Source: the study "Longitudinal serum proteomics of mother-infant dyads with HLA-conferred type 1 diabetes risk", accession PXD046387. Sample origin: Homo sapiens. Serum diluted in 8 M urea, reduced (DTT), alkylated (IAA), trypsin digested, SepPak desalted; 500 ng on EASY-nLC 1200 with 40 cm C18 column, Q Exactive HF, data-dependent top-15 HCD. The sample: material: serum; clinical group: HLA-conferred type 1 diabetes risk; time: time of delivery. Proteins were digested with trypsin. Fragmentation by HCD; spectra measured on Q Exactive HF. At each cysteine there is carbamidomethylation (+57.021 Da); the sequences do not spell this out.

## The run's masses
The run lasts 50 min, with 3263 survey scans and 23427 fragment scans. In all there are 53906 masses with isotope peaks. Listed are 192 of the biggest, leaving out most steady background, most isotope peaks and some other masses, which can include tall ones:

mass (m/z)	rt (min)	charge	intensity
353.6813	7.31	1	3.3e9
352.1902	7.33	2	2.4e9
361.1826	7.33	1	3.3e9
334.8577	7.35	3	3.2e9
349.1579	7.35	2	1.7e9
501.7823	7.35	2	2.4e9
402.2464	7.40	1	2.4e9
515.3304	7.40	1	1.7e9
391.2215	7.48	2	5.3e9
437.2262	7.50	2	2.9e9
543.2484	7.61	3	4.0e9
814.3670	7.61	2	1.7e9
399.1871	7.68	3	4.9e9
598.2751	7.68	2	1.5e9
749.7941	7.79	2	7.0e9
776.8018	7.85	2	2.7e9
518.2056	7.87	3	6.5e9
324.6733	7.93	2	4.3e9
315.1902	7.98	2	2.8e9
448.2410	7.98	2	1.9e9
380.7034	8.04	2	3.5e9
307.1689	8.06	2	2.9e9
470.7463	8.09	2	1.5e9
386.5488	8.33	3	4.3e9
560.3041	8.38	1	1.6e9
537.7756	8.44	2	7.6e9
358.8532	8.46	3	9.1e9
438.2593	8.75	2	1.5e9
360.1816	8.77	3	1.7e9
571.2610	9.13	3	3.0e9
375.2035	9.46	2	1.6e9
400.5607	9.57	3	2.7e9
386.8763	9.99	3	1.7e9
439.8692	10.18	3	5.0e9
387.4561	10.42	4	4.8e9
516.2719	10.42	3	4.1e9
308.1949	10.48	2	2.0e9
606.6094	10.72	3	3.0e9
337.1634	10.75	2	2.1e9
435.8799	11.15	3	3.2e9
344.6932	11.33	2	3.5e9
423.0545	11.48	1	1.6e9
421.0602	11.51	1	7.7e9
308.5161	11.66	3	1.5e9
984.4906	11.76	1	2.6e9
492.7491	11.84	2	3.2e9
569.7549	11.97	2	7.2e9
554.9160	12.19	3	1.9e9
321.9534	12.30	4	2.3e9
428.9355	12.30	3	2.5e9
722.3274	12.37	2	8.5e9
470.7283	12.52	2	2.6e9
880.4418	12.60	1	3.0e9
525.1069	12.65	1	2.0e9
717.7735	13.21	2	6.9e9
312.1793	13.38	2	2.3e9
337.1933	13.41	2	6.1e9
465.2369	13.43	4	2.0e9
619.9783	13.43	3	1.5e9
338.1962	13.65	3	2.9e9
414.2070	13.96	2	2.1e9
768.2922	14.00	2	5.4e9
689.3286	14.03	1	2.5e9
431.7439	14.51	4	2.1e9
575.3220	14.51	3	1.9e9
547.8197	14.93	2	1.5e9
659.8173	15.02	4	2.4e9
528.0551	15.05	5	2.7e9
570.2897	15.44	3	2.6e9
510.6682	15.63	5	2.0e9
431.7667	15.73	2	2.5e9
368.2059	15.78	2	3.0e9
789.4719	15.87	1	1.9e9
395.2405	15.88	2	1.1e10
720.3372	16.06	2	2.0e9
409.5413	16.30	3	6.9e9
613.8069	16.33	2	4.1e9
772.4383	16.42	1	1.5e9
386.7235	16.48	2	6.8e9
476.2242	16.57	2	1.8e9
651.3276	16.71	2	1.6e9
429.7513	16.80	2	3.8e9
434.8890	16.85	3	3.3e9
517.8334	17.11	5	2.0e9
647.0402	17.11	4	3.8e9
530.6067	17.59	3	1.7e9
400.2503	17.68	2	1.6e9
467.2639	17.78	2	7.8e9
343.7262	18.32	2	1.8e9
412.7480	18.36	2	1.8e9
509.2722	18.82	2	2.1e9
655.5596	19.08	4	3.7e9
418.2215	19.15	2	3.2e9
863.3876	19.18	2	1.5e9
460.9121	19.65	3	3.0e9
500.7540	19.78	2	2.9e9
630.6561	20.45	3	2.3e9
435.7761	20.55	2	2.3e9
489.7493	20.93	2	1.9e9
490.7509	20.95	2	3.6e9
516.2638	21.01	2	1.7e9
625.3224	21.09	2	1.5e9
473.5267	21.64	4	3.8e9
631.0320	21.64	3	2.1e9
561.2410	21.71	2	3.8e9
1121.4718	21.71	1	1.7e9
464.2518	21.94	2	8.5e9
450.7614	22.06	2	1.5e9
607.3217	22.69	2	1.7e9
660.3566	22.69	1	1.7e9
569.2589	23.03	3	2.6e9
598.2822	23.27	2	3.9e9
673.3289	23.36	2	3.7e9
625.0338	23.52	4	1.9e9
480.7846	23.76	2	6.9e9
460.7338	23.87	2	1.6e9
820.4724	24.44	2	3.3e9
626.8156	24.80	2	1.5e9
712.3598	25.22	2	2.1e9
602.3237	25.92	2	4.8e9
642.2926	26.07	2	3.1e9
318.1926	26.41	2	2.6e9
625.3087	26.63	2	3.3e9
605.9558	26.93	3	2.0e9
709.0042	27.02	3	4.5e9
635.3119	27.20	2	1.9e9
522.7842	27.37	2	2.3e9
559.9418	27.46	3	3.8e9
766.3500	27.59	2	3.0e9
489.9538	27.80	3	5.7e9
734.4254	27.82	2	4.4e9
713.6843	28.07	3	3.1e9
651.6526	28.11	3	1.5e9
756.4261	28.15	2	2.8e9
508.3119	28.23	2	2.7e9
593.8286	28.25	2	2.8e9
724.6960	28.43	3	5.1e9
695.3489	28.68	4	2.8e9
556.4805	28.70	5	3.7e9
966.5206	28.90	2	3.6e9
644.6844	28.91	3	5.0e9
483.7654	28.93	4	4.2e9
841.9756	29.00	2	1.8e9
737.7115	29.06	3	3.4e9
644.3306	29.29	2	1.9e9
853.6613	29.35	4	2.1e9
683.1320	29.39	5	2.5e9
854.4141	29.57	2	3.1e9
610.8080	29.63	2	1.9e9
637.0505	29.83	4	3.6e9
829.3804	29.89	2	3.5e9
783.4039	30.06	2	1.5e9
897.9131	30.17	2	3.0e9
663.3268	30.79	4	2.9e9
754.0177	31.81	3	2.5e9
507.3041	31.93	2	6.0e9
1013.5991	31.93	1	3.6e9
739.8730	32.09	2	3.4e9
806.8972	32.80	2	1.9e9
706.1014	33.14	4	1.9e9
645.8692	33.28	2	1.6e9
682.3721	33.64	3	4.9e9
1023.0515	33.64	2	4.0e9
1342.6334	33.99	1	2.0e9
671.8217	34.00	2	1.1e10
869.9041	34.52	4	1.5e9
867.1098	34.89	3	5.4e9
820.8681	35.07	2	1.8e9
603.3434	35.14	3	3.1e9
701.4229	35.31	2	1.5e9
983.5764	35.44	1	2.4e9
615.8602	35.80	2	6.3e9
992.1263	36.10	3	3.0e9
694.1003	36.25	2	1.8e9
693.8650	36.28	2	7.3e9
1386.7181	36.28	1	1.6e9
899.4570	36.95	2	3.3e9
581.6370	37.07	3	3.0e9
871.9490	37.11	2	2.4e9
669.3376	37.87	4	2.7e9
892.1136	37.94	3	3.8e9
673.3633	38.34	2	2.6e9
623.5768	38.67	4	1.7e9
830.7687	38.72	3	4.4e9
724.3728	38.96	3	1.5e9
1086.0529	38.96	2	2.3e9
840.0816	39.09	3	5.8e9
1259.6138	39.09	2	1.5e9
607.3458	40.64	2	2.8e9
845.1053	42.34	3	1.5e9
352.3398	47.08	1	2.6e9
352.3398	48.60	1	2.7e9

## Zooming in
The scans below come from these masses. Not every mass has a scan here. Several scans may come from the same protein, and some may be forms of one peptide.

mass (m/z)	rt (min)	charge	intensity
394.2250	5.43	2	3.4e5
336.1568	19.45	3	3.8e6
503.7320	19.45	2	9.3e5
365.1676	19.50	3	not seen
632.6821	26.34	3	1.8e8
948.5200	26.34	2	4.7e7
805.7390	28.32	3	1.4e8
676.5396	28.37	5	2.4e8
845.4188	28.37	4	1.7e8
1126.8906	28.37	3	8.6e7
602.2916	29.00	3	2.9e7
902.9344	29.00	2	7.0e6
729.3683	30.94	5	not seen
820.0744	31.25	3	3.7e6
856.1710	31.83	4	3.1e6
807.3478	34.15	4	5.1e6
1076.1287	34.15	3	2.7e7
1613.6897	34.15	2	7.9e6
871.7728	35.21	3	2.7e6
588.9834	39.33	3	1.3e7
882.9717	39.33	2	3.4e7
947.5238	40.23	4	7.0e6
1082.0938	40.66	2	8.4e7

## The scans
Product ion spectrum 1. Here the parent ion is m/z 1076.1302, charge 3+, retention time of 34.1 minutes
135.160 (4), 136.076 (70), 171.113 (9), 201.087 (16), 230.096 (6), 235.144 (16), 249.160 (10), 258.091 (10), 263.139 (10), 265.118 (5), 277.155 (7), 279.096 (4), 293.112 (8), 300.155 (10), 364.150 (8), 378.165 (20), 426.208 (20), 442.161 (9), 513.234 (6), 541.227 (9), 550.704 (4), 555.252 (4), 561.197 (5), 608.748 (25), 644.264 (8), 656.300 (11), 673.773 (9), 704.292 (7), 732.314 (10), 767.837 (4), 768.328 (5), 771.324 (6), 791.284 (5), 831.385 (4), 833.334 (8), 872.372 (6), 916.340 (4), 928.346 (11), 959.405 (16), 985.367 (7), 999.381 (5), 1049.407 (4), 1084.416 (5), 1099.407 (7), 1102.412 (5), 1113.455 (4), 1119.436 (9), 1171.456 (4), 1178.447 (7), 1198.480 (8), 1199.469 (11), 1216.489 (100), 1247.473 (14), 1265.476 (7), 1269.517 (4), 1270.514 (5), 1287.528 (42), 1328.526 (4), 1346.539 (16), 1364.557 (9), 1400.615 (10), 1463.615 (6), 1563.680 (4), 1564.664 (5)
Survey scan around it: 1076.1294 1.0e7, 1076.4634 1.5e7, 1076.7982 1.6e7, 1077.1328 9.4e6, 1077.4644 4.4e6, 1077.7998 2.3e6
Interpretation: VYDYYETDESVVAEYIAPCSTDTEHGNV
Match confidence: 99%
Peak annotations:
136.08: Imm-Y
171.11: internal-VA
201.09: internal-AE
230.10: internal-PC-CO
235.14: a(2)
249.16: internal-YI-CO
258.09: internal-PC
263.14: b(2)
265.12: internal-YE-CO
277.16: internal-YI
279.10: internal-YD
293.11: internal-YE
300.16: internal-VAE
364.15: internal-AEY
378.17: b(3)
426.21: y(4)
442.16: internal-YDY
513.23: a(4)
541.23: b(4)
555.25: y(5)
561.20: internal-PCSTD
608.75: y(11) 2+
644.26: y(12) 2+
656.30: y(6)
704.29: b(5)
771.32: y(7)
833.33: b(6)
872.37: y(8)
959.41: y(9)
1049.41: b(8)
1102.41: y(10)-NH3
1119.44: y(10)
1178.45: b(9)
1198.48: y(11)-H2O
1199.47: y(11)-NH3
1216.49: y(11)
1247.47: b(10)-H2O
1265.48: b(10)
1269.52: y(12)-H2O
1270.51: y(12)-H2O M+1
1287.53: y(12)
1346.54: b(11)-H2O
1364.56: b(11)
1400.62: y(13)
1463.62: b(12)
1563.68: y(14)

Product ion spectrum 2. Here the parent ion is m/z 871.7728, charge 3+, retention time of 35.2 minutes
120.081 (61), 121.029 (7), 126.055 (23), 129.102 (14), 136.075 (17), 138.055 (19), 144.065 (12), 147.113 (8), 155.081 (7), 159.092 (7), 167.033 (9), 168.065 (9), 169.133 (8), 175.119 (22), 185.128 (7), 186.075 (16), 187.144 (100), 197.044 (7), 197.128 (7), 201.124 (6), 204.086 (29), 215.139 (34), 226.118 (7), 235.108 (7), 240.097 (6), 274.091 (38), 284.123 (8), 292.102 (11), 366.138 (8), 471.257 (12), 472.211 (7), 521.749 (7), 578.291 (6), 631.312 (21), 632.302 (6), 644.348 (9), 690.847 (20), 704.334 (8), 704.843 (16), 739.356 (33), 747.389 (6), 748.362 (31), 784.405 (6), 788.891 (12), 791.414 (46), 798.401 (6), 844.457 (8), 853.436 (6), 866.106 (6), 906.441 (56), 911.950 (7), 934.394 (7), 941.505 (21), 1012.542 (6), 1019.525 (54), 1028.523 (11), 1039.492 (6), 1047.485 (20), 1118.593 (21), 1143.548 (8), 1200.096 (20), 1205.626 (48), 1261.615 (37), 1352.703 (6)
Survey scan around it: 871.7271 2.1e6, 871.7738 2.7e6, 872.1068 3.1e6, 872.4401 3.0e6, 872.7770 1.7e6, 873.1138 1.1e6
Interpretation: TILDDLRAED[Dehydrated]HFSVIDFNQNIR
Match confidence: 55%
Other contenders: TILDDLRAE[Dehydrated]DHFSVIDFNQNIR, probability 20%
Peak annotations for the leading candidate:
120.08: Imm-F
175.12: y(1)
187.14: a(2)
197.13: b(2)-H2O
215.14: b(2)
235.11: internal-FS
631.31: b(11) 2+
644.35: y(5)
704.84: b(12) 2+
739.36: b(13)-H2O 2+
748.36: b(13) 2+
788.89: b(14)-H2O 2+
791.41: y(6)
906.44: y(7)
911.95: b(16) 2+
1019.53: y(8)
1028.52: y(17) 2+
1118.59: y(9)
1143.55: y(19) 2+
1200.10: y(20) 2+
1205.63: y(10)
1261.62: b(11)
1352.70: y(11)

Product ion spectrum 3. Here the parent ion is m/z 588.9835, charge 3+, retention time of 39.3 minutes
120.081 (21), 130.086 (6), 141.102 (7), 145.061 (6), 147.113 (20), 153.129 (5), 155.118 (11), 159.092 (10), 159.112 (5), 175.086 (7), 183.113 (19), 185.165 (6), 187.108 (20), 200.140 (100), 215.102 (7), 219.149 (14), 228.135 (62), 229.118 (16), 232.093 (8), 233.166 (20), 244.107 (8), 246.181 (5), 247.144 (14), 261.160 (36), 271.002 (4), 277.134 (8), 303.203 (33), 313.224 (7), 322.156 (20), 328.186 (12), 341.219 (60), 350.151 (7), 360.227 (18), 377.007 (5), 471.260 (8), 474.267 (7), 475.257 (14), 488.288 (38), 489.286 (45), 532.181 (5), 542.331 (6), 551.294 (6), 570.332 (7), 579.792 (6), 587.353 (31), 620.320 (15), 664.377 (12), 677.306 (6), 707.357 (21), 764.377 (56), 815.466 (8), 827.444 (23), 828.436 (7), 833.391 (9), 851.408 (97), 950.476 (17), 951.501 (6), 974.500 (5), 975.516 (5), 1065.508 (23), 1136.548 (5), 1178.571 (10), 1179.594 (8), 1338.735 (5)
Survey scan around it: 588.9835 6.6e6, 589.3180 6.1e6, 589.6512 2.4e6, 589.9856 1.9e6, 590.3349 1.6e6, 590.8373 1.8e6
Interpretation: NILFVIDVSGSMWGVK
Match confidence: 99%
Peak annotations:
120.08: Imm-F
130.09: y(1)-NH3
145.06: internal-SG
147.11: y(1)
159.09: Imm-W
159.11: internal-VS-CO
187.11: internal-VS
200.14: a(2)
215.10: internal-DV
219.15: internal-FV-CO
228.14: b(2)
229.12: internal-ID
232.09: internal-SGS
233.17: internal-LF-CO
244.11: internal-WG
246.18: y(2)
247.14: internal-FV
261.16: internal-LF
303.20: y(3)
313.22: a(3)
328.19: internal-VID
341.22: b(3)
360.23: internal-LFV
471.26: b(4)-NH3
475.26: internal-FVID
488.29: b(4)
489.29: y(4)
570.33: b(5)-NH3
587.35: b(5)
620.32: y(5)
707.36: y(6)
764.38: y(7)
815.47: b(7)
833.39: y(8)-H2O
851.41: y(8)
950.48: y(9)
1065.51: y(10)

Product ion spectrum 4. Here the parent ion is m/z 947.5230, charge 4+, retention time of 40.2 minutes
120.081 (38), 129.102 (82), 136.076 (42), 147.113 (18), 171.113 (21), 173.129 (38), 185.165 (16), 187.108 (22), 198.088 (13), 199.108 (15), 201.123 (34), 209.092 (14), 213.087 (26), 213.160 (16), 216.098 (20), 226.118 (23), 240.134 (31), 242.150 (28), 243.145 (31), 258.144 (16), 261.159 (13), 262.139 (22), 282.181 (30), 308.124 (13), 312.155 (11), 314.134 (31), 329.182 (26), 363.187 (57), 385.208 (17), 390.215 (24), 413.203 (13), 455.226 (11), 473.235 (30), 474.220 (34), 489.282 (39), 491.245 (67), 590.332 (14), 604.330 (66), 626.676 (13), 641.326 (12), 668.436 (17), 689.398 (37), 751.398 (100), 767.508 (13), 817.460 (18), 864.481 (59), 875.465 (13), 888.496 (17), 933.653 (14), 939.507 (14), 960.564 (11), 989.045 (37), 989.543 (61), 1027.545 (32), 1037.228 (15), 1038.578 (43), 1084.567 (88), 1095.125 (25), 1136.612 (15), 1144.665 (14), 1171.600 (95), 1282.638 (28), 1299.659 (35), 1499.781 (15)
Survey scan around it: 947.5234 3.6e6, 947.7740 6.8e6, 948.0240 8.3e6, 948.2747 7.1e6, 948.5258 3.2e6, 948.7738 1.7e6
Interpretation: NKFVTVQATFGTQVVEKVVLVSLQSGYLFIQTDK
Match confidence: 99%
Peak annotations:
120.08: Imm-F
129.10: y(1)-H2O
136.08: Imm-Y
147.11: y(1)
173.13: internal-VT-CO
185.17: internal-VL-CO
187.11: internal-VS
198.09: internal-QS-H2O
201.12: internal-VT
213.16: internal-VL
216.10: internal-QS
226.12: b(2)-NH3
240.13: internal-EK-H2O
242.15: internal-LQ
243.15: b(2)
258.14: internal-EK
261.16: internal-LF
262.14: y(2)
308.12: internal-SGY
329.18: internal-TVQ
363.19: y(3)
390.22: b(3)
473.24: y(4)-H2O
474.22: y(4)-NH3
489.28: b(4)
491.25: y(4)
590.33: b(5)
604.33: y(5)
626.68: b(17) 3+
641.33: y(11)-H2O 2+
689.40: b(6)
751.40: y(6)
817.46: b(7)
864.48: y(7)
875.47: b(16) 2+
888.50: b(8)
939.51: b(17) 2+
989.05: b(18) 2+
989.54: b(9)
1027.55: y(8)
1038.58: b(19) 2+
1084.57: y(9)
1095.13: b(20) 2+
1136.61: b(10)
1144.67: b(21) 2+
1171.60: y(10)
1282.64: y(11)-NH3
1299.66: y(11)
1499.78: y(13)

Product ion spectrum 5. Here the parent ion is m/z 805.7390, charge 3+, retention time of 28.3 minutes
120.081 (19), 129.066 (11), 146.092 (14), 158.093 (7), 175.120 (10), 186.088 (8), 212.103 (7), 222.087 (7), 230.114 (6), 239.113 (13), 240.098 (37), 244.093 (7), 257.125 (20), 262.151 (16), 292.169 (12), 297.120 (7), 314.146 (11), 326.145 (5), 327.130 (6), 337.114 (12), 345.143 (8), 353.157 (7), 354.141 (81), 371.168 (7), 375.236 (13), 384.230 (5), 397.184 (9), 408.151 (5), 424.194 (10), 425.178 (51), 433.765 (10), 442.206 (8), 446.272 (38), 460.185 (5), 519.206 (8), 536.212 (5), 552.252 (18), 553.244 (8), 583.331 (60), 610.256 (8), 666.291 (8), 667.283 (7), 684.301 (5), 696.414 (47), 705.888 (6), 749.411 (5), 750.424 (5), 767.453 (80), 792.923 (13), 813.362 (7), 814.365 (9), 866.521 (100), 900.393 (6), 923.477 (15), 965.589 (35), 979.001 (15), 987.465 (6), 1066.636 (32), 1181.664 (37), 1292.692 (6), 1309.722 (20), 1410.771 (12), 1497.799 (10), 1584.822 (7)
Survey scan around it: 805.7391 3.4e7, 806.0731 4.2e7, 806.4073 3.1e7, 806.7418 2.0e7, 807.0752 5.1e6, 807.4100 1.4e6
Interpretation: QQNAQGGFSSTQDTVVALHALSR
Match confidence: 99%
Peak annotations:
120.08: Imm-F
158.09: y(1)-NH3
175.12: y(1)
186.09: internal-NA
212.10: internal-TQ-H2O
230.11: internal-TQ
239.11: b(2)-H2O
240.10: b(2)-NH3
244.09: internal-QD
257.13: b(2)
262.15: y(2)
292.17: y(5) 2+
314.15: internal-QNA
327.13: internal-TQD-H2O
345.14: internal-TQD
353.16: b(3)-H2O
354.14: b(3)-NH3
371.17: b(3)
375.24: y(3)
384.23: y(7) 2+
424.19: b(4)-H2O
425.18: b(4)-NH3
433.77: y(8) 2+
442.21: b(4)
446.27: y(4)
552.25: b(5)-H2O
583.33: y(5)
610.26: b(6)-NH3
666.29: b(7)-H2O
667.28: b(7)-NH3
684.30: b(7)
696.41: y(6)
705.89: y(13) 2+
749.41: y(14) 2+
750.42: y(7)-NH3
767.45: y(7)
792.92: y(15) 2+
813.36: b(8)-H2O
866.52: y(8)
900.39: b(9)-H2O
923.48: y(18) 2+
965.59: y(9)
979.00: y(19)-NH3 2+
1066.64: y(10)
1181.66: y(11)
1292.69: y(12)-NH3
1309.72: y(12)
1410.77: y(13)
1497.80: y(14)
1584.82: y(15)

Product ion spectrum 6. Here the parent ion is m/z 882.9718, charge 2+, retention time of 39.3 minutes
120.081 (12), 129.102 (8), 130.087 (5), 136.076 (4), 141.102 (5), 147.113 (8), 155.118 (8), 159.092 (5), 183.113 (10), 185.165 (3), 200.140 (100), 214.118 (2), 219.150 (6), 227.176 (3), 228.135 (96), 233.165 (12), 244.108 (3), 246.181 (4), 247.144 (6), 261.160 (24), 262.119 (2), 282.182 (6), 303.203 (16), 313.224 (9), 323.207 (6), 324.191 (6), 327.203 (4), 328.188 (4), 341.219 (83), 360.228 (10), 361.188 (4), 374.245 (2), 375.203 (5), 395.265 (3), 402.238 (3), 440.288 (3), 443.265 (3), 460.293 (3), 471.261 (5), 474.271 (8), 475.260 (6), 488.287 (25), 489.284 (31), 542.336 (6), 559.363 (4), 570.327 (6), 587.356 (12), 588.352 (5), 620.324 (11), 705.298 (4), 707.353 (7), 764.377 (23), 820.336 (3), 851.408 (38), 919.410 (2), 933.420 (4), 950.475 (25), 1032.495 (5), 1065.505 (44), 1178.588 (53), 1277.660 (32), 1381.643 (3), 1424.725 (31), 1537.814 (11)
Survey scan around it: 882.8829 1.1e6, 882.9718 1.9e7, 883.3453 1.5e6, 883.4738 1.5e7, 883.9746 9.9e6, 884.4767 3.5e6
The same neutral mass as scan 3, at another charge and at about the same time. Recurring here: that scan's y(3), y(4), y(5), y(6), y(7), y(8), y(9) and y(10).
Interpretation: NILFVIDVSGSMWGVK
Match confidence: 99%
Peak annotations:
120.08: Imm-F
129.10: y(1)-H2O
130.09: y(1)-NH3
147.11: y(1)
159.09: Imm-W
200.14: a(2)
219.15: internal-FV-CO
227.18: internal-IL
228.14: b(2)
233.17: internal-LF-CO
244.11: internal-WG
246.18: y(2)
247.14: internal-FV
261.16: internal-LF
303.20: y(3)
313.22: a(3)
323.21: b(3)-H2O
324.19: b(3)-NH3
328.19: internal-VID
341.22: b(3)
360.23: internal-LFV
374.25: internal-ILF
460.29: a(4)
471.26: b(4)-NH3
488.29: b(4)
489.28: y(4)
559.36: a(5)
570.33: b(5)-NH3
587.36: b(5)
620.32: y(5)
707.35: y(6)
764.38: y(7)
851.41: y(8)
950.48: y(9)
1065.51: y(10)
1178.59: y(11)
1277.66: y(12)
1424.73: y(13)
1537.81: y(14)

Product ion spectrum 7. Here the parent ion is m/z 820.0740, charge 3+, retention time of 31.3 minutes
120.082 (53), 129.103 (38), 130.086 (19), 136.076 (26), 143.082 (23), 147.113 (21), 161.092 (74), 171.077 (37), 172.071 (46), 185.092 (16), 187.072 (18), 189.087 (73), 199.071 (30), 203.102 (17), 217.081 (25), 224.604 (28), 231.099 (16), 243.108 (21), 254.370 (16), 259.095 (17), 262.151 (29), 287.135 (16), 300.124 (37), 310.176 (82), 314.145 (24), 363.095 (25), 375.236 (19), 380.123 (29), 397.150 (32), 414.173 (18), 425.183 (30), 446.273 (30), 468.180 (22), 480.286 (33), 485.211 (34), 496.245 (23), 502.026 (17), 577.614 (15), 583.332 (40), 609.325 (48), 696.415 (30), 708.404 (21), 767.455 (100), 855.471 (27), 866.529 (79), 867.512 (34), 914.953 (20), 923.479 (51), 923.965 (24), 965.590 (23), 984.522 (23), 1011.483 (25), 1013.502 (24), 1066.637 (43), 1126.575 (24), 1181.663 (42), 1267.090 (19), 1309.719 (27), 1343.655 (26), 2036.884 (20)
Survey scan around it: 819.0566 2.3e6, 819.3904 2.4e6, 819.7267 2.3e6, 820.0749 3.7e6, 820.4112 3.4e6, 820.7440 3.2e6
Against scan 5, this peptide measures about 43.00 Da heavier. Shared peaks include scan 5's y(6), y(7), y(8), y(9), y(10), y(11), y(12) and y(18) 2+. Shifted by that mass: scan 5's b(3) to 414.17, b(4) to 485.21.
Interpretation: [Carbamyl]-QQNAQGGFSSTQDTVVALHALSR
Match confidence: 90%
Peak annotations:
120.08: Imm-F
172.07: b(1)
243.11: internal-QGG
262.15: y(2)
314.15: internal-QNA
375.24: y(3)
397.15: b(3)-NH3
414.17: b(3)
446.27: y(4)
468.18: b(4)-NH3
485.21: b(4)
583.33: y(5)
696.42: y(6)
767.46: y(7)
866.53: y(8)
923.48: y(18) 2+
965.59: y(9)
1066.64: y(10)
1181.66: y(11)
1309.72: y(12)

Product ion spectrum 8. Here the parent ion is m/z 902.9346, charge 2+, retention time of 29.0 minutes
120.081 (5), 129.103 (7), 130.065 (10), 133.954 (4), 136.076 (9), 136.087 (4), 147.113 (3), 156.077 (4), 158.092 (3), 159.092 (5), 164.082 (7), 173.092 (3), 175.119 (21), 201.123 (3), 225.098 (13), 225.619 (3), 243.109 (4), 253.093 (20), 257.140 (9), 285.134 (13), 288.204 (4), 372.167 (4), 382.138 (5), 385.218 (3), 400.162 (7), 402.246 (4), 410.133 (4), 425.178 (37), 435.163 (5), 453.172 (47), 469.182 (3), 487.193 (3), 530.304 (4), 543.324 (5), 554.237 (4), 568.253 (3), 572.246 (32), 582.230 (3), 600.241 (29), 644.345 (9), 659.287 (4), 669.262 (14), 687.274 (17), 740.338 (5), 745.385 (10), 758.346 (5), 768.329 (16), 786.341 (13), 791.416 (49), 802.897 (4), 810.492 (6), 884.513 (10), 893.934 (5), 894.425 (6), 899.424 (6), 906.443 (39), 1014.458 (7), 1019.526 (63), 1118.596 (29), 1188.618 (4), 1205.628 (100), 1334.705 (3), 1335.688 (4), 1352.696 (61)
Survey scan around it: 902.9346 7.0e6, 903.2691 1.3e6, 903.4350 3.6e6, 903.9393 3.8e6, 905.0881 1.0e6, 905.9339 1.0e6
Interpretation: AEDHFSVIDFNQNIR
Match confidence: 99%
Peak annotations:
120.08: Imm-F
158.09: y(1)-NH3
173.09: a(2)
175.12: y(1)
225.10: internal-DH-CO
243.11: internal-NQ
253.09: internal-DH
257.14: internal-HF-CO
285.13: internal-HF
288.20: y(2)
372.17: internal-HFS
382.14: internal-EDH
385.22: y(3)-NH3
400.16: internal-DHF
402.25: y(3)
425.18: a(4)
435.16: b(4)-H2O
453.17: b(4)
487.19: internal-DHFS
530.30: y(4)
572.25: a(5)
582.23: b(5)-H2O
600.24: b(5)
644.35: y(5)
669.26: b(6)-H2O
687.27: b(6)
745.39: y(12) 2+
758.35: a(7)
768.33: b(7)-H2O
786.34: b(7)
791.42: y(6)
802.90: y(13) 2+
893.93: precursor-H2O 2+
894.43: precursor-NH3 2+
899.42: b(8)
906.44: y(7)
1014.46: b(9)
1019.53: y(8)
1118.60: y(9)
1205.63: y(10)
1352.70: y(11)

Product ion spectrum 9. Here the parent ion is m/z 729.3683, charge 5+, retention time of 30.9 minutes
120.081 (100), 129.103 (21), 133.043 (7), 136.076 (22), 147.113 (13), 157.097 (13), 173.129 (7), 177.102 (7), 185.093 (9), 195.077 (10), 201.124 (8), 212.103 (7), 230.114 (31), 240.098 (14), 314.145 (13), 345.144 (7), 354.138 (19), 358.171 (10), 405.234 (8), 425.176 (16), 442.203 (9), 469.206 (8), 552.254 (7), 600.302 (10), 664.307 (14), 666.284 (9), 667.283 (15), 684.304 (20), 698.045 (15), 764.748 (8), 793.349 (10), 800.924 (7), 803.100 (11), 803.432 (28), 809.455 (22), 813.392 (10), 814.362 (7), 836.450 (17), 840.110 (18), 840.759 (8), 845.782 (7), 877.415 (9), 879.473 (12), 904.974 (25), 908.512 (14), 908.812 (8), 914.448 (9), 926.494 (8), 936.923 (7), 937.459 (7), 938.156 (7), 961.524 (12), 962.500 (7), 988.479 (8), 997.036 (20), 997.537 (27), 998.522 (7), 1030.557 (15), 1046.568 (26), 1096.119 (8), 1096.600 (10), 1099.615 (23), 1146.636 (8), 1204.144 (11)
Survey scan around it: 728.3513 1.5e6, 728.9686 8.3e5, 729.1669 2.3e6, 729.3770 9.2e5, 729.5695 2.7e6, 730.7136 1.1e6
Interpretation: QQNAQGGFSSTQDTVVALHALSRYGAATFTRTEK picked at isotope +2
Match confidence: 90%
Peak annotations:
120.08: Imm-F
129.10: y(1)-H2O
136.08: Imm-Y
147.11: y(1)
173.13: internal-TV-CO
201.12: internal-TV
212.10: internal-TQ-H2O
230.11: internal-TQ
240.10: b(2)-NH3
314.15: internal-QNA
354.14: b(3)-NH3
425.18: b(4)-NH3
442.20: b(4)
552.25: b(5)-H2O
666.28: b(7)-H2O
667.28: b(7)-NH3
684.30: b(7)
698.05: y(19) 3+
764.75: y(21) 3+
800.92: y(14) 2+
803.10: y(22) 3+
803.43: y(22) 3+ M+1
814.36: b(8)-NH3
836.45: y(15) 2+
845.78: y(23) 3+
879.47: y(24) 3+
904.97: y(16) 2+
961.52: y(17) 2+
997.04: y(18) 2+
997.54: y(18) 2+ M+1
1046.57: y(19) 2+
1096.12: y(20) 2+
1146.64: y(21) 2+
1204.14: y(22) 2+

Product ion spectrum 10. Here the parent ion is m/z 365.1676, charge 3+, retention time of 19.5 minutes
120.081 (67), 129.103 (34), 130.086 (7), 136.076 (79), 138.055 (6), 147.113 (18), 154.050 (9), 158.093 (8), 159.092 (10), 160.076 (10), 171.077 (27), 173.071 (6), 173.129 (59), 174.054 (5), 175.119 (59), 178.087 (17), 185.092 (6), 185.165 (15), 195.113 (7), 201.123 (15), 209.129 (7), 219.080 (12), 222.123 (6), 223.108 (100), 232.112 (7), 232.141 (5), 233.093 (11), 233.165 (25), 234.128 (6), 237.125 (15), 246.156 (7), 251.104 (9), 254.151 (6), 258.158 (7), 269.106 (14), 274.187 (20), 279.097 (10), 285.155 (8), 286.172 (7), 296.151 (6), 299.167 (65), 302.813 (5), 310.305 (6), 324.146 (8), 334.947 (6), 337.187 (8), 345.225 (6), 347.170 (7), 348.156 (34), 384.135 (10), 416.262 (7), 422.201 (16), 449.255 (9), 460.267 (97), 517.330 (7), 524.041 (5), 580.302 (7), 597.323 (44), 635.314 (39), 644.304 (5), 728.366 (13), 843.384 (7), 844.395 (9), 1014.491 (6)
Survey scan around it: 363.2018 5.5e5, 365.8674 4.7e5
Interpretation: SYDMHWVR
Match confidence: 99%
Peak annotations:
136.08: Imm-Y
158.09: y(1)-NH3
159.09: Imm-W
175.12: y(1)
222.12: y(3)-NH3 2+
223.11: a(2)
233.09: b(2)-H2O
251.10: b(2)
269.11: internal-MH
274.19: y(2)
279.10: internal-YD
296.15: internal-HW-CO
299.17: y(4) 2+
324.15: internal-HW
384.14: internal-DMH
422.20: y(6) 2+
460.27: y(3)
580.30: y(4)-NH3
597.32: y(4)
728.37: y(5)

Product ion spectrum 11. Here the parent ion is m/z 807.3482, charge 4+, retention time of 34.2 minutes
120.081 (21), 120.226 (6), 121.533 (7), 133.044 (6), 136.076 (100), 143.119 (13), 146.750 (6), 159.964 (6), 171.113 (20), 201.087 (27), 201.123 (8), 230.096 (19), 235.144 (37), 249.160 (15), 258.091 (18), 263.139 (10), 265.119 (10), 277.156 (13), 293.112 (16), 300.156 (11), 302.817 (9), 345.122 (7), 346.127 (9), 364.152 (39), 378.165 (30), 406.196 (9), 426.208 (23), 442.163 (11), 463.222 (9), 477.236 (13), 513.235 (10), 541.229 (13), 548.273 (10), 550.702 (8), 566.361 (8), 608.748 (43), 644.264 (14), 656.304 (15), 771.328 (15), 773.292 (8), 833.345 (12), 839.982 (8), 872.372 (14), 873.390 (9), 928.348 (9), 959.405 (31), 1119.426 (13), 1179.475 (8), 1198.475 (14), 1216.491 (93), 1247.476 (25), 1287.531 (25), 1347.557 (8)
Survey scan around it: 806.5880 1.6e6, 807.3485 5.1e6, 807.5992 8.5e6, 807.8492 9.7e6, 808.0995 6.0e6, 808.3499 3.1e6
Same neutral mass as scan 1, in a different charge state and at about the same time. Recurring here: that scan's y(7), y(8), y(9), y(10), y(11), y(11) 2+, y(12) and y(12) 2+.
Interpretation: VYDYYETDESVVAEYIAPCSTDTEHGNV
Match confidence: 90%
Peak annotations:
133.04: Imm-C(cam)
136.08: Imm-Y
143.12: internal-VA-CO
171.11: internal-VA
201.09: internal-AE
230.10: internal-PC-CO
235.14: a(2)
249.16: internal-YI-CO
258.09: internal-PC
263.14: b(2)
265.12: internal-YE-CO
277.16: internal-YI
293.11: internal-YE
300.16: internal-VAE
345.12: internal-PCS
364.15: internal-AEY
378.17: b(3)
406.20: internal-EYI
426.21: y(4)
442.16: internal-YDY
477.24: internal-AEYI
513.24: a(4)
541.23: b(4)
608.75: y(11) 2+
644.26: y(12) 2+
656.30: y(6)
771.33: y(7)
833.35: b(6)
872.37: y(8)
959.41: y(9)
1119.43: y(10)
1198.48: y(11)-H2O
1216.49: y(11)
1247.48: b(10)-H2O
1287.53: y(12)

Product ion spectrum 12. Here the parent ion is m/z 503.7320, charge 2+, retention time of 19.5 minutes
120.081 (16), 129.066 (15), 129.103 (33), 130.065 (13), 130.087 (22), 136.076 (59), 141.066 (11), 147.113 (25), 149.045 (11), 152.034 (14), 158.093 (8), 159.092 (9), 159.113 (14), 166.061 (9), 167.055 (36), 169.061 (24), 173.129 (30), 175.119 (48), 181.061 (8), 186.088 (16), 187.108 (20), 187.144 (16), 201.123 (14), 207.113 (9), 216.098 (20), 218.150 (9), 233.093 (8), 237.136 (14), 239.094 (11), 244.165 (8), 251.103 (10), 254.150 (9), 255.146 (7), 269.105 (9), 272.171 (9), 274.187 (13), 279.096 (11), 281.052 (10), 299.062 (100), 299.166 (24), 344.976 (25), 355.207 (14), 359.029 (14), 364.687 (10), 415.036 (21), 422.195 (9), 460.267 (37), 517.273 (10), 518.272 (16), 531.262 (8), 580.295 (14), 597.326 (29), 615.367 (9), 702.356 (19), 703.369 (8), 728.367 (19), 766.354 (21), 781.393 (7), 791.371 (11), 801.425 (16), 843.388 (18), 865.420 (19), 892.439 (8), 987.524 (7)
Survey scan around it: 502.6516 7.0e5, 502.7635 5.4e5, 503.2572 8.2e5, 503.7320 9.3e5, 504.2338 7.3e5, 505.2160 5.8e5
Compared with scan 10, this peptide measures about 87.03 Da lighter. The peaks in common include scan 10's y(1), y(2), y(3), y(4), y(4) 2+, y(5) and y(6) 2+.
Interpretation: YDMHWVR
Match confidence: 99%
Peak annotations:
136.08: Imm-Y
158.09: y(1)-NH3
159.09: Imm-W
175.12: y(1)
251.10: a(2)
274.19: y(2)
279.10: b(2)
299.17: y(4) 2+
364.69: y(5) 2+
422.20: y(6) 2+
460.27: y(3)
580.30: y(4)-NH3
597.33: y(4)
728.37: y(5)
843.39: y(6)

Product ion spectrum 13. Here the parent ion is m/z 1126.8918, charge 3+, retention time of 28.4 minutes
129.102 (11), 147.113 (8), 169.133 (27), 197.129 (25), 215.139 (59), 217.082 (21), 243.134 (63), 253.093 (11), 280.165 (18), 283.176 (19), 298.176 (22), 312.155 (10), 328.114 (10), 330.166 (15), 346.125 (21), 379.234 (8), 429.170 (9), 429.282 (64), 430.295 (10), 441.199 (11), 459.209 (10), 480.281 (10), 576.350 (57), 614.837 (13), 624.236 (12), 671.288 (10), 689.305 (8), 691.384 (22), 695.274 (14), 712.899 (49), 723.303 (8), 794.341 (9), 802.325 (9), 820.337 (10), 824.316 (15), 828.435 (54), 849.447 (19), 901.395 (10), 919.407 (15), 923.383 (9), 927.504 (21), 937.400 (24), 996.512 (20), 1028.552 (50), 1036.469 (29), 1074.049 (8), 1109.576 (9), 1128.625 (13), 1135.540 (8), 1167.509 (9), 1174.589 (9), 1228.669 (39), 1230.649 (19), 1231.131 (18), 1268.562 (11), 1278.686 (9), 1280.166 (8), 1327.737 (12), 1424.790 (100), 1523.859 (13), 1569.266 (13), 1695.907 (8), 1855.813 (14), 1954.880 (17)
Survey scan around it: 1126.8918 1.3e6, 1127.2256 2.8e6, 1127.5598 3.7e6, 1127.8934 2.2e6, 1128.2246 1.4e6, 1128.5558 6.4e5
Interpretation: LESEETMVLEAHDAQGDVPVTVTVHDFPGKK
Match confidence: 99%
Peak annotations:
129.10: y(1)-H2O
147.11: y(1)
169.13: internal-VP-CO
197.13: internal-VP
215.14: a(2)
217.08: internal-ES
243.13: b(2)
253.09: internal-HD
280.17: y(5)-NH3 2+
283.18: internal-PGK
298.18: internal-PVT
312.16: b(3)-H2O
328.11: internal-ESE-H2O
330.17: b(3)
346.13: internal-ESE
429.28: y(4)
441.20: b(4)-H2O
459.21: b(4)
576.35: y(5)
614.84: y(11) 2+
671.29: b(6)-H2O
689.31: b(6)
691.38: y(6)
712.90: y(13) 2+
802.33: b(7)-H2O
820.34: b(7)
828.44: y(7)
901.40: b(8)-H2O
919.41: b(8)
927.50: y(8)
996.51: y(19)-H2O 2+
1028.55: y(9)
1074.05: y(20) 2+
1109.58: y(21) 2+
1228.67: y(11)
1280.17: y(24) 2+
1327.74: y(12)
1424.79: y(13)
1523.86: y(14)
1695.91: y(16)
1855.81: b(17)
1954.88: b(18)

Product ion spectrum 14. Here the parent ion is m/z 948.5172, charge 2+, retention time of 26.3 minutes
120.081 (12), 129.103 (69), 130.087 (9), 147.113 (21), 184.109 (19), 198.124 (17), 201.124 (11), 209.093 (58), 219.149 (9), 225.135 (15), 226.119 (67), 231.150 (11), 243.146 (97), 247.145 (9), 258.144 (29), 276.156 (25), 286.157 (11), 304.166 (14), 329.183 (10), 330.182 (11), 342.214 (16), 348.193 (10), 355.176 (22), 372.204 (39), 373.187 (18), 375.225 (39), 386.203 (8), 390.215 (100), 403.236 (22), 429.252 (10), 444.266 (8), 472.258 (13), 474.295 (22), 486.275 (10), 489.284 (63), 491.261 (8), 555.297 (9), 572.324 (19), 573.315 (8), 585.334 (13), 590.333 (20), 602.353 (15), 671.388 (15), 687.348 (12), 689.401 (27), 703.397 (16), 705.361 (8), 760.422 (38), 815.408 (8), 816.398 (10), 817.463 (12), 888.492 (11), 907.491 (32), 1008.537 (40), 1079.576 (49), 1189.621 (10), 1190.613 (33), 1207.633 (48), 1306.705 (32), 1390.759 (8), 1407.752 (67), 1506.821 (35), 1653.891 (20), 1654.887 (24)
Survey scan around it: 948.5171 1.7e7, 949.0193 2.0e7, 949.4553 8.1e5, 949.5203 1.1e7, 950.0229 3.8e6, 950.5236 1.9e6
Compared with scan 4, the neutral mass is about 1891.04 Da lighter. Shared peaks include that scan's b(2), b(3), b(4), b(5), b(6), b(7), b(8) and y(1).
Interpretation: NKFVTVQATFGTQVVEK
Match confidence: 99%
Peak annotations:
120.08: Imm-F
129.10: y(1)-H2O
130.09: y(1)-NH3
147.11: y(1)
201.12: internal-VT
219.15: internal-FV-CO
225.14: b(2)-H2O
226.12: b(2)-NH3
243.15: b(2)
247.15: internal-FV
258.14: y(2)-H2O
276.16: y(2)
329.18: internal-TVQ
330.18: internal-FVT-H2O
348.19: internal-FVT
372.20: b(3)-H2O
373.19: b(3)-NH3
375.23: y(3)
386.20: internal-GTQV
390.22: b(3)
472.26: b(4)-NH3
474.30: y(4)
486.28: b(9)-H2O 2+
489.28: b(4)
572.32: b(5)-H2O
590.33: b(5)
602.35: y(5)
671.39: b(6)-H2O
689.40: b(6)
703.40: y(6)
760.42: y(7)
817.46: b(7)
888.49: b(8)
907.49: y(8)
1008.54: y(9)
1079.58: y(10)
1189.62: y(11)-H2O
1190.61: y(11)-NH3
1207.63: y(11)
1306.71: y(12)
1407.75: y(13)
1506.82: y(14)
1653.89: y(15)
1654.89: y(15) M+1

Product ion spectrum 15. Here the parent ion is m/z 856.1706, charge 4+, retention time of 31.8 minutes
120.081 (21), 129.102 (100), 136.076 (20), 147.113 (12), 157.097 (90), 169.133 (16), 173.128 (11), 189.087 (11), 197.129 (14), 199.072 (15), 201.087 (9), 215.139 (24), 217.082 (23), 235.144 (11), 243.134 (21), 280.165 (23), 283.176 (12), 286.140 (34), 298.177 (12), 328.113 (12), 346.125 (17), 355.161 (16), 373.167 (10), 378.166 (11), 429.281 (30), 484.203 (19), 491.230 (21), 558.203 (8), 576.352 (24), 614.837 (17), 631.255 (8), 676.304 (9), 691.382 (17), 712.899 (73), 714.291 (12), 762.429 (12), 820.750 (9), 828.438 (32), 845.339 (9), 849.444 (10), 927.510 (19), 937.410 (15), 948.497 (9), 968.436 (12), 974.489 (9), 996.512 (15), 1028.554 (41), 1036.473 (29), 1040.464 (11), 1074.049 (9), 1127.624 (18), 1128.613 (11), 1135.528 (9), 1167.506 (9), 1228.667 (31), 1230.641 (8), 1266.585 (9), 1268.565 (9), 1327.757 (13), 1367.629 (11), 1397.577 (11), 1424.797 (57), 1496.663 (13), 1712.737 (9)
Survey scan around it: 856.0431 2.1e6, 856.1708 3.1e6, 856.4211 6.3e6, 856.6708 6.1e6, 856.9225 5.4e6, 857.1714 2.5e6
Relative to scan 13, this peptide measures about 43.00 Da heavier. The peaks in common include scan 13's y(8), y(9), y(11), y(11) 2+, y(12), y(13), y(13) 2+ and y(20) 2+. Shifted by that mass: that scan's b(2) to 286.14, b(3) to 373.17.
Interpretation: [Carbamyl]-LESEETMVLEAHDAQGDVPVTVTVHDFPGKK
Match confidence: 90%
Peak annotations:
120.08: Imm-F
129.10: a(1)
147.11: y(1)
157.10: b(1)
169.13: internal-VP-CO
189.09: internal-ES-CO
197.13: internal-VP
199.07: internal-ES-H2O
201.09: internal-EA
215.14: internal-LE-CO
217.08: internal-ES
243.13: internal-LE
280.17: y(5)-NH3 2+
283.18: internal-PGK
286.14: b(2)
298.18: internal-PVT
328.11: internal-ESE-H2O
346.13: internal-ESE
355.16: b(3)-H2O
373.17: b(3)
429.28: y(4)
484.20: b(4)-H2O
576.35: y(5)
614.84: y(11) 2+
631.26: b(5)
691.38: y(6)
712.90: y(13) 2+
714.29: b(6)-H2O
762.43: y(14) 2+
820.75: y(23) 3+
828.44: y(7)
845.34: b(7)-H2O
927.51: y(8)
996.51: y(19)-H2O 2+
1028.55: y(9)
1074.05: y(20) 2+
1127.62: y(10)
1228.67: y(11)
1230.64: y(23) 2+
1327.76: y(12)
1424.80: y(13)

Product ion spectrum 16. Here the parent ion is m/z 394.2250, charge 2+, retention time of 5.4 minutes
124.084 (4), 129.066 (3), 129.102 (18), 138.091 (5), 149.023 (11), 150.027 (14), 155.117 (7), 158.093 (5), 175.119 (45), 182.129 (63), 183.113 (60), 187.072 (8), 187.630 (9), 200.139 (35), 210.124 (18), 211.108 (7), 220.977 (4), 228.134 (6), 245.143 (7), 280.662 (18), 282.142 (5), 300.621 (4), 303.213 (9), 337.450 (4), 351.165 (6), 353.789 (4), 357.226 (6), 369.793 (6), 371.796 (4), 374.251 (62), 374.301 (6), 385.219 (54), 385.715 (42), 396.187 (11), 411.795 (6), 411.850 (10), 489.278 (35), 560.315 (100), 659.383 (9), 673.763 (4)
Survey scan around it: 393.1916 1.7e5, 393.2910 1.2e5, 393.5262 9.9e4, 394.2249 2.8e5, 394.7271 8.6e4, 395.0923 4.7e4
Interpretation: QVADAKR
Match confidence: 99%
Peak annotations:
158.09: y(1)-NH3
175.12: y(1)
187.07: internal-AD
200.14: a(2)
210.12: b(2)-H2O
211.11: b(2)-NH3
228.13: b(2)
245.14: y(4) 2+
280.66: y(5) 2+
282.14: b(3)-NH3
303.21: y(2)
357.23: y(3)-NH3
374.25: y(3)
385.22: precursor-H2O 2+
385.72: precursor-NH3 2+
396.19: b(4)-H2O
489.28: y(4)
560.32: y(5)
659.38: y(6)

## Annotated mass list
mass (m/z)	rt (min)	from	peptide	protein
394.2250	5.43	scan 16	QVADAKR	ITIH2
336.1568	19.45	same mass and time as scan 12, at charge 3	YDMHWVR	IGHV3-13
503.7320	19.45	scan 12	YDMHWVR	IGHV3-13
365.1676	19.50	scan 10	SYDMHWVR	IGHV3-13
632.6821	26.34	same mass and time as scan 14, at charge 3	NKFVTVQATFGTQVVEK	C3
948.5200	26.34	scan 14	NKFVTVQATFGTQVVEK	C3
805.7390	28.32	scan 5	QQNAQGGFSSTQDTVVALHALSR	PZP
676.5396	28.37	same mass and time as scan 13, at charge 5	LESEETMVLEAHDAQGDVPVTVTVHDFPGKK	C3
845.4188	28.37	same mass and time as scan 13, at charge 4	LESEETMVLEAHDAQGDVPVTVTVHDFPGKK	C3
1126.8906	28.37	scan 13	LESEETMVLEAHDAQGDVPVTVTVHDFPGKK	C3
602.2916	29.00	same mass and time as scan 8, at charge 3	AEDHFSVIDFNQNIR	ITIH2
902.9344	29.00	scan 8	AEDHFSVIDFNQNIR	ITIH2
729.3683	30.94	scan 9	QQNAQGGFSSTQDTVVALHALSRYGAATFTRTEK picked at isotope +2	PZP
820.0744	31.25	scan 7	[Carbamyl]-QQNAQGGFSSTQDTVVALHALSR	PZP
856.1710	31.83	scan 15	[Carbamyl]-LESEETMVLEAHDAQGDVPVTVTVHDFPGKK	C3
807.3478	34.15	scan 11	VYDYYETDESVVAEYIAPCSTDTEHGNV	PZP
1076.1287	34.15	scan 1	VYDYYETDESVVAEYIAPCSTDTEHGNV	PZP
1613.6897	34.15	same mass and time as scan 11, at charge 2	VYDYYETDESVVAEYIAPCSTDTEHGNV	PZP
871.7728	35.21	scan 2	TILDDLRAED[Dehydrated]HFSVIDFNQNIR (uncertain)	ITIH2, if the peptide is right
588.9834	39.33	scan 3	NILFVIDVSGSMWGVK	ITIH2
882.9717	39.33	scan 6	NILFVIDVSGSMWGVK	ITIH2
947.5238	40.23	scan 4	NKFVTVQATFGTQVVEKVVLVSLQSGYLFIQTDK	C3
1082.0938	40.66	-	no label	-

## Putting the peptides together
- Scans 1, 5, 7, 9 and 11: 3 peptides of Pregnancy zone protein (PZP, P20742). These scans cover residues 1247-1280 and 1455-1482 of its 1482 residues.
- Scans 3, 6, 8 and 16: 3 peptides of Inter-alpha-trypsin inhibitor heavy chain H2 (ITIH2, P19823). These scans cover residues 310-325, 342-356 and 369-375 of its 946 residues. Scan 2 may belong here too.
- Scans 4, 13, 14 and 15: 3 peptides of Complement C3 (C3, P01024). These scans cover residues 36-66 and 103-136 of its 1663 residues.
- Scans 10 and 12: 2 peptides of Immunoglobulin heavy variable 3-13 (IGHV3-13, P01766). These scans cover residues 50-57 of its 116 residues.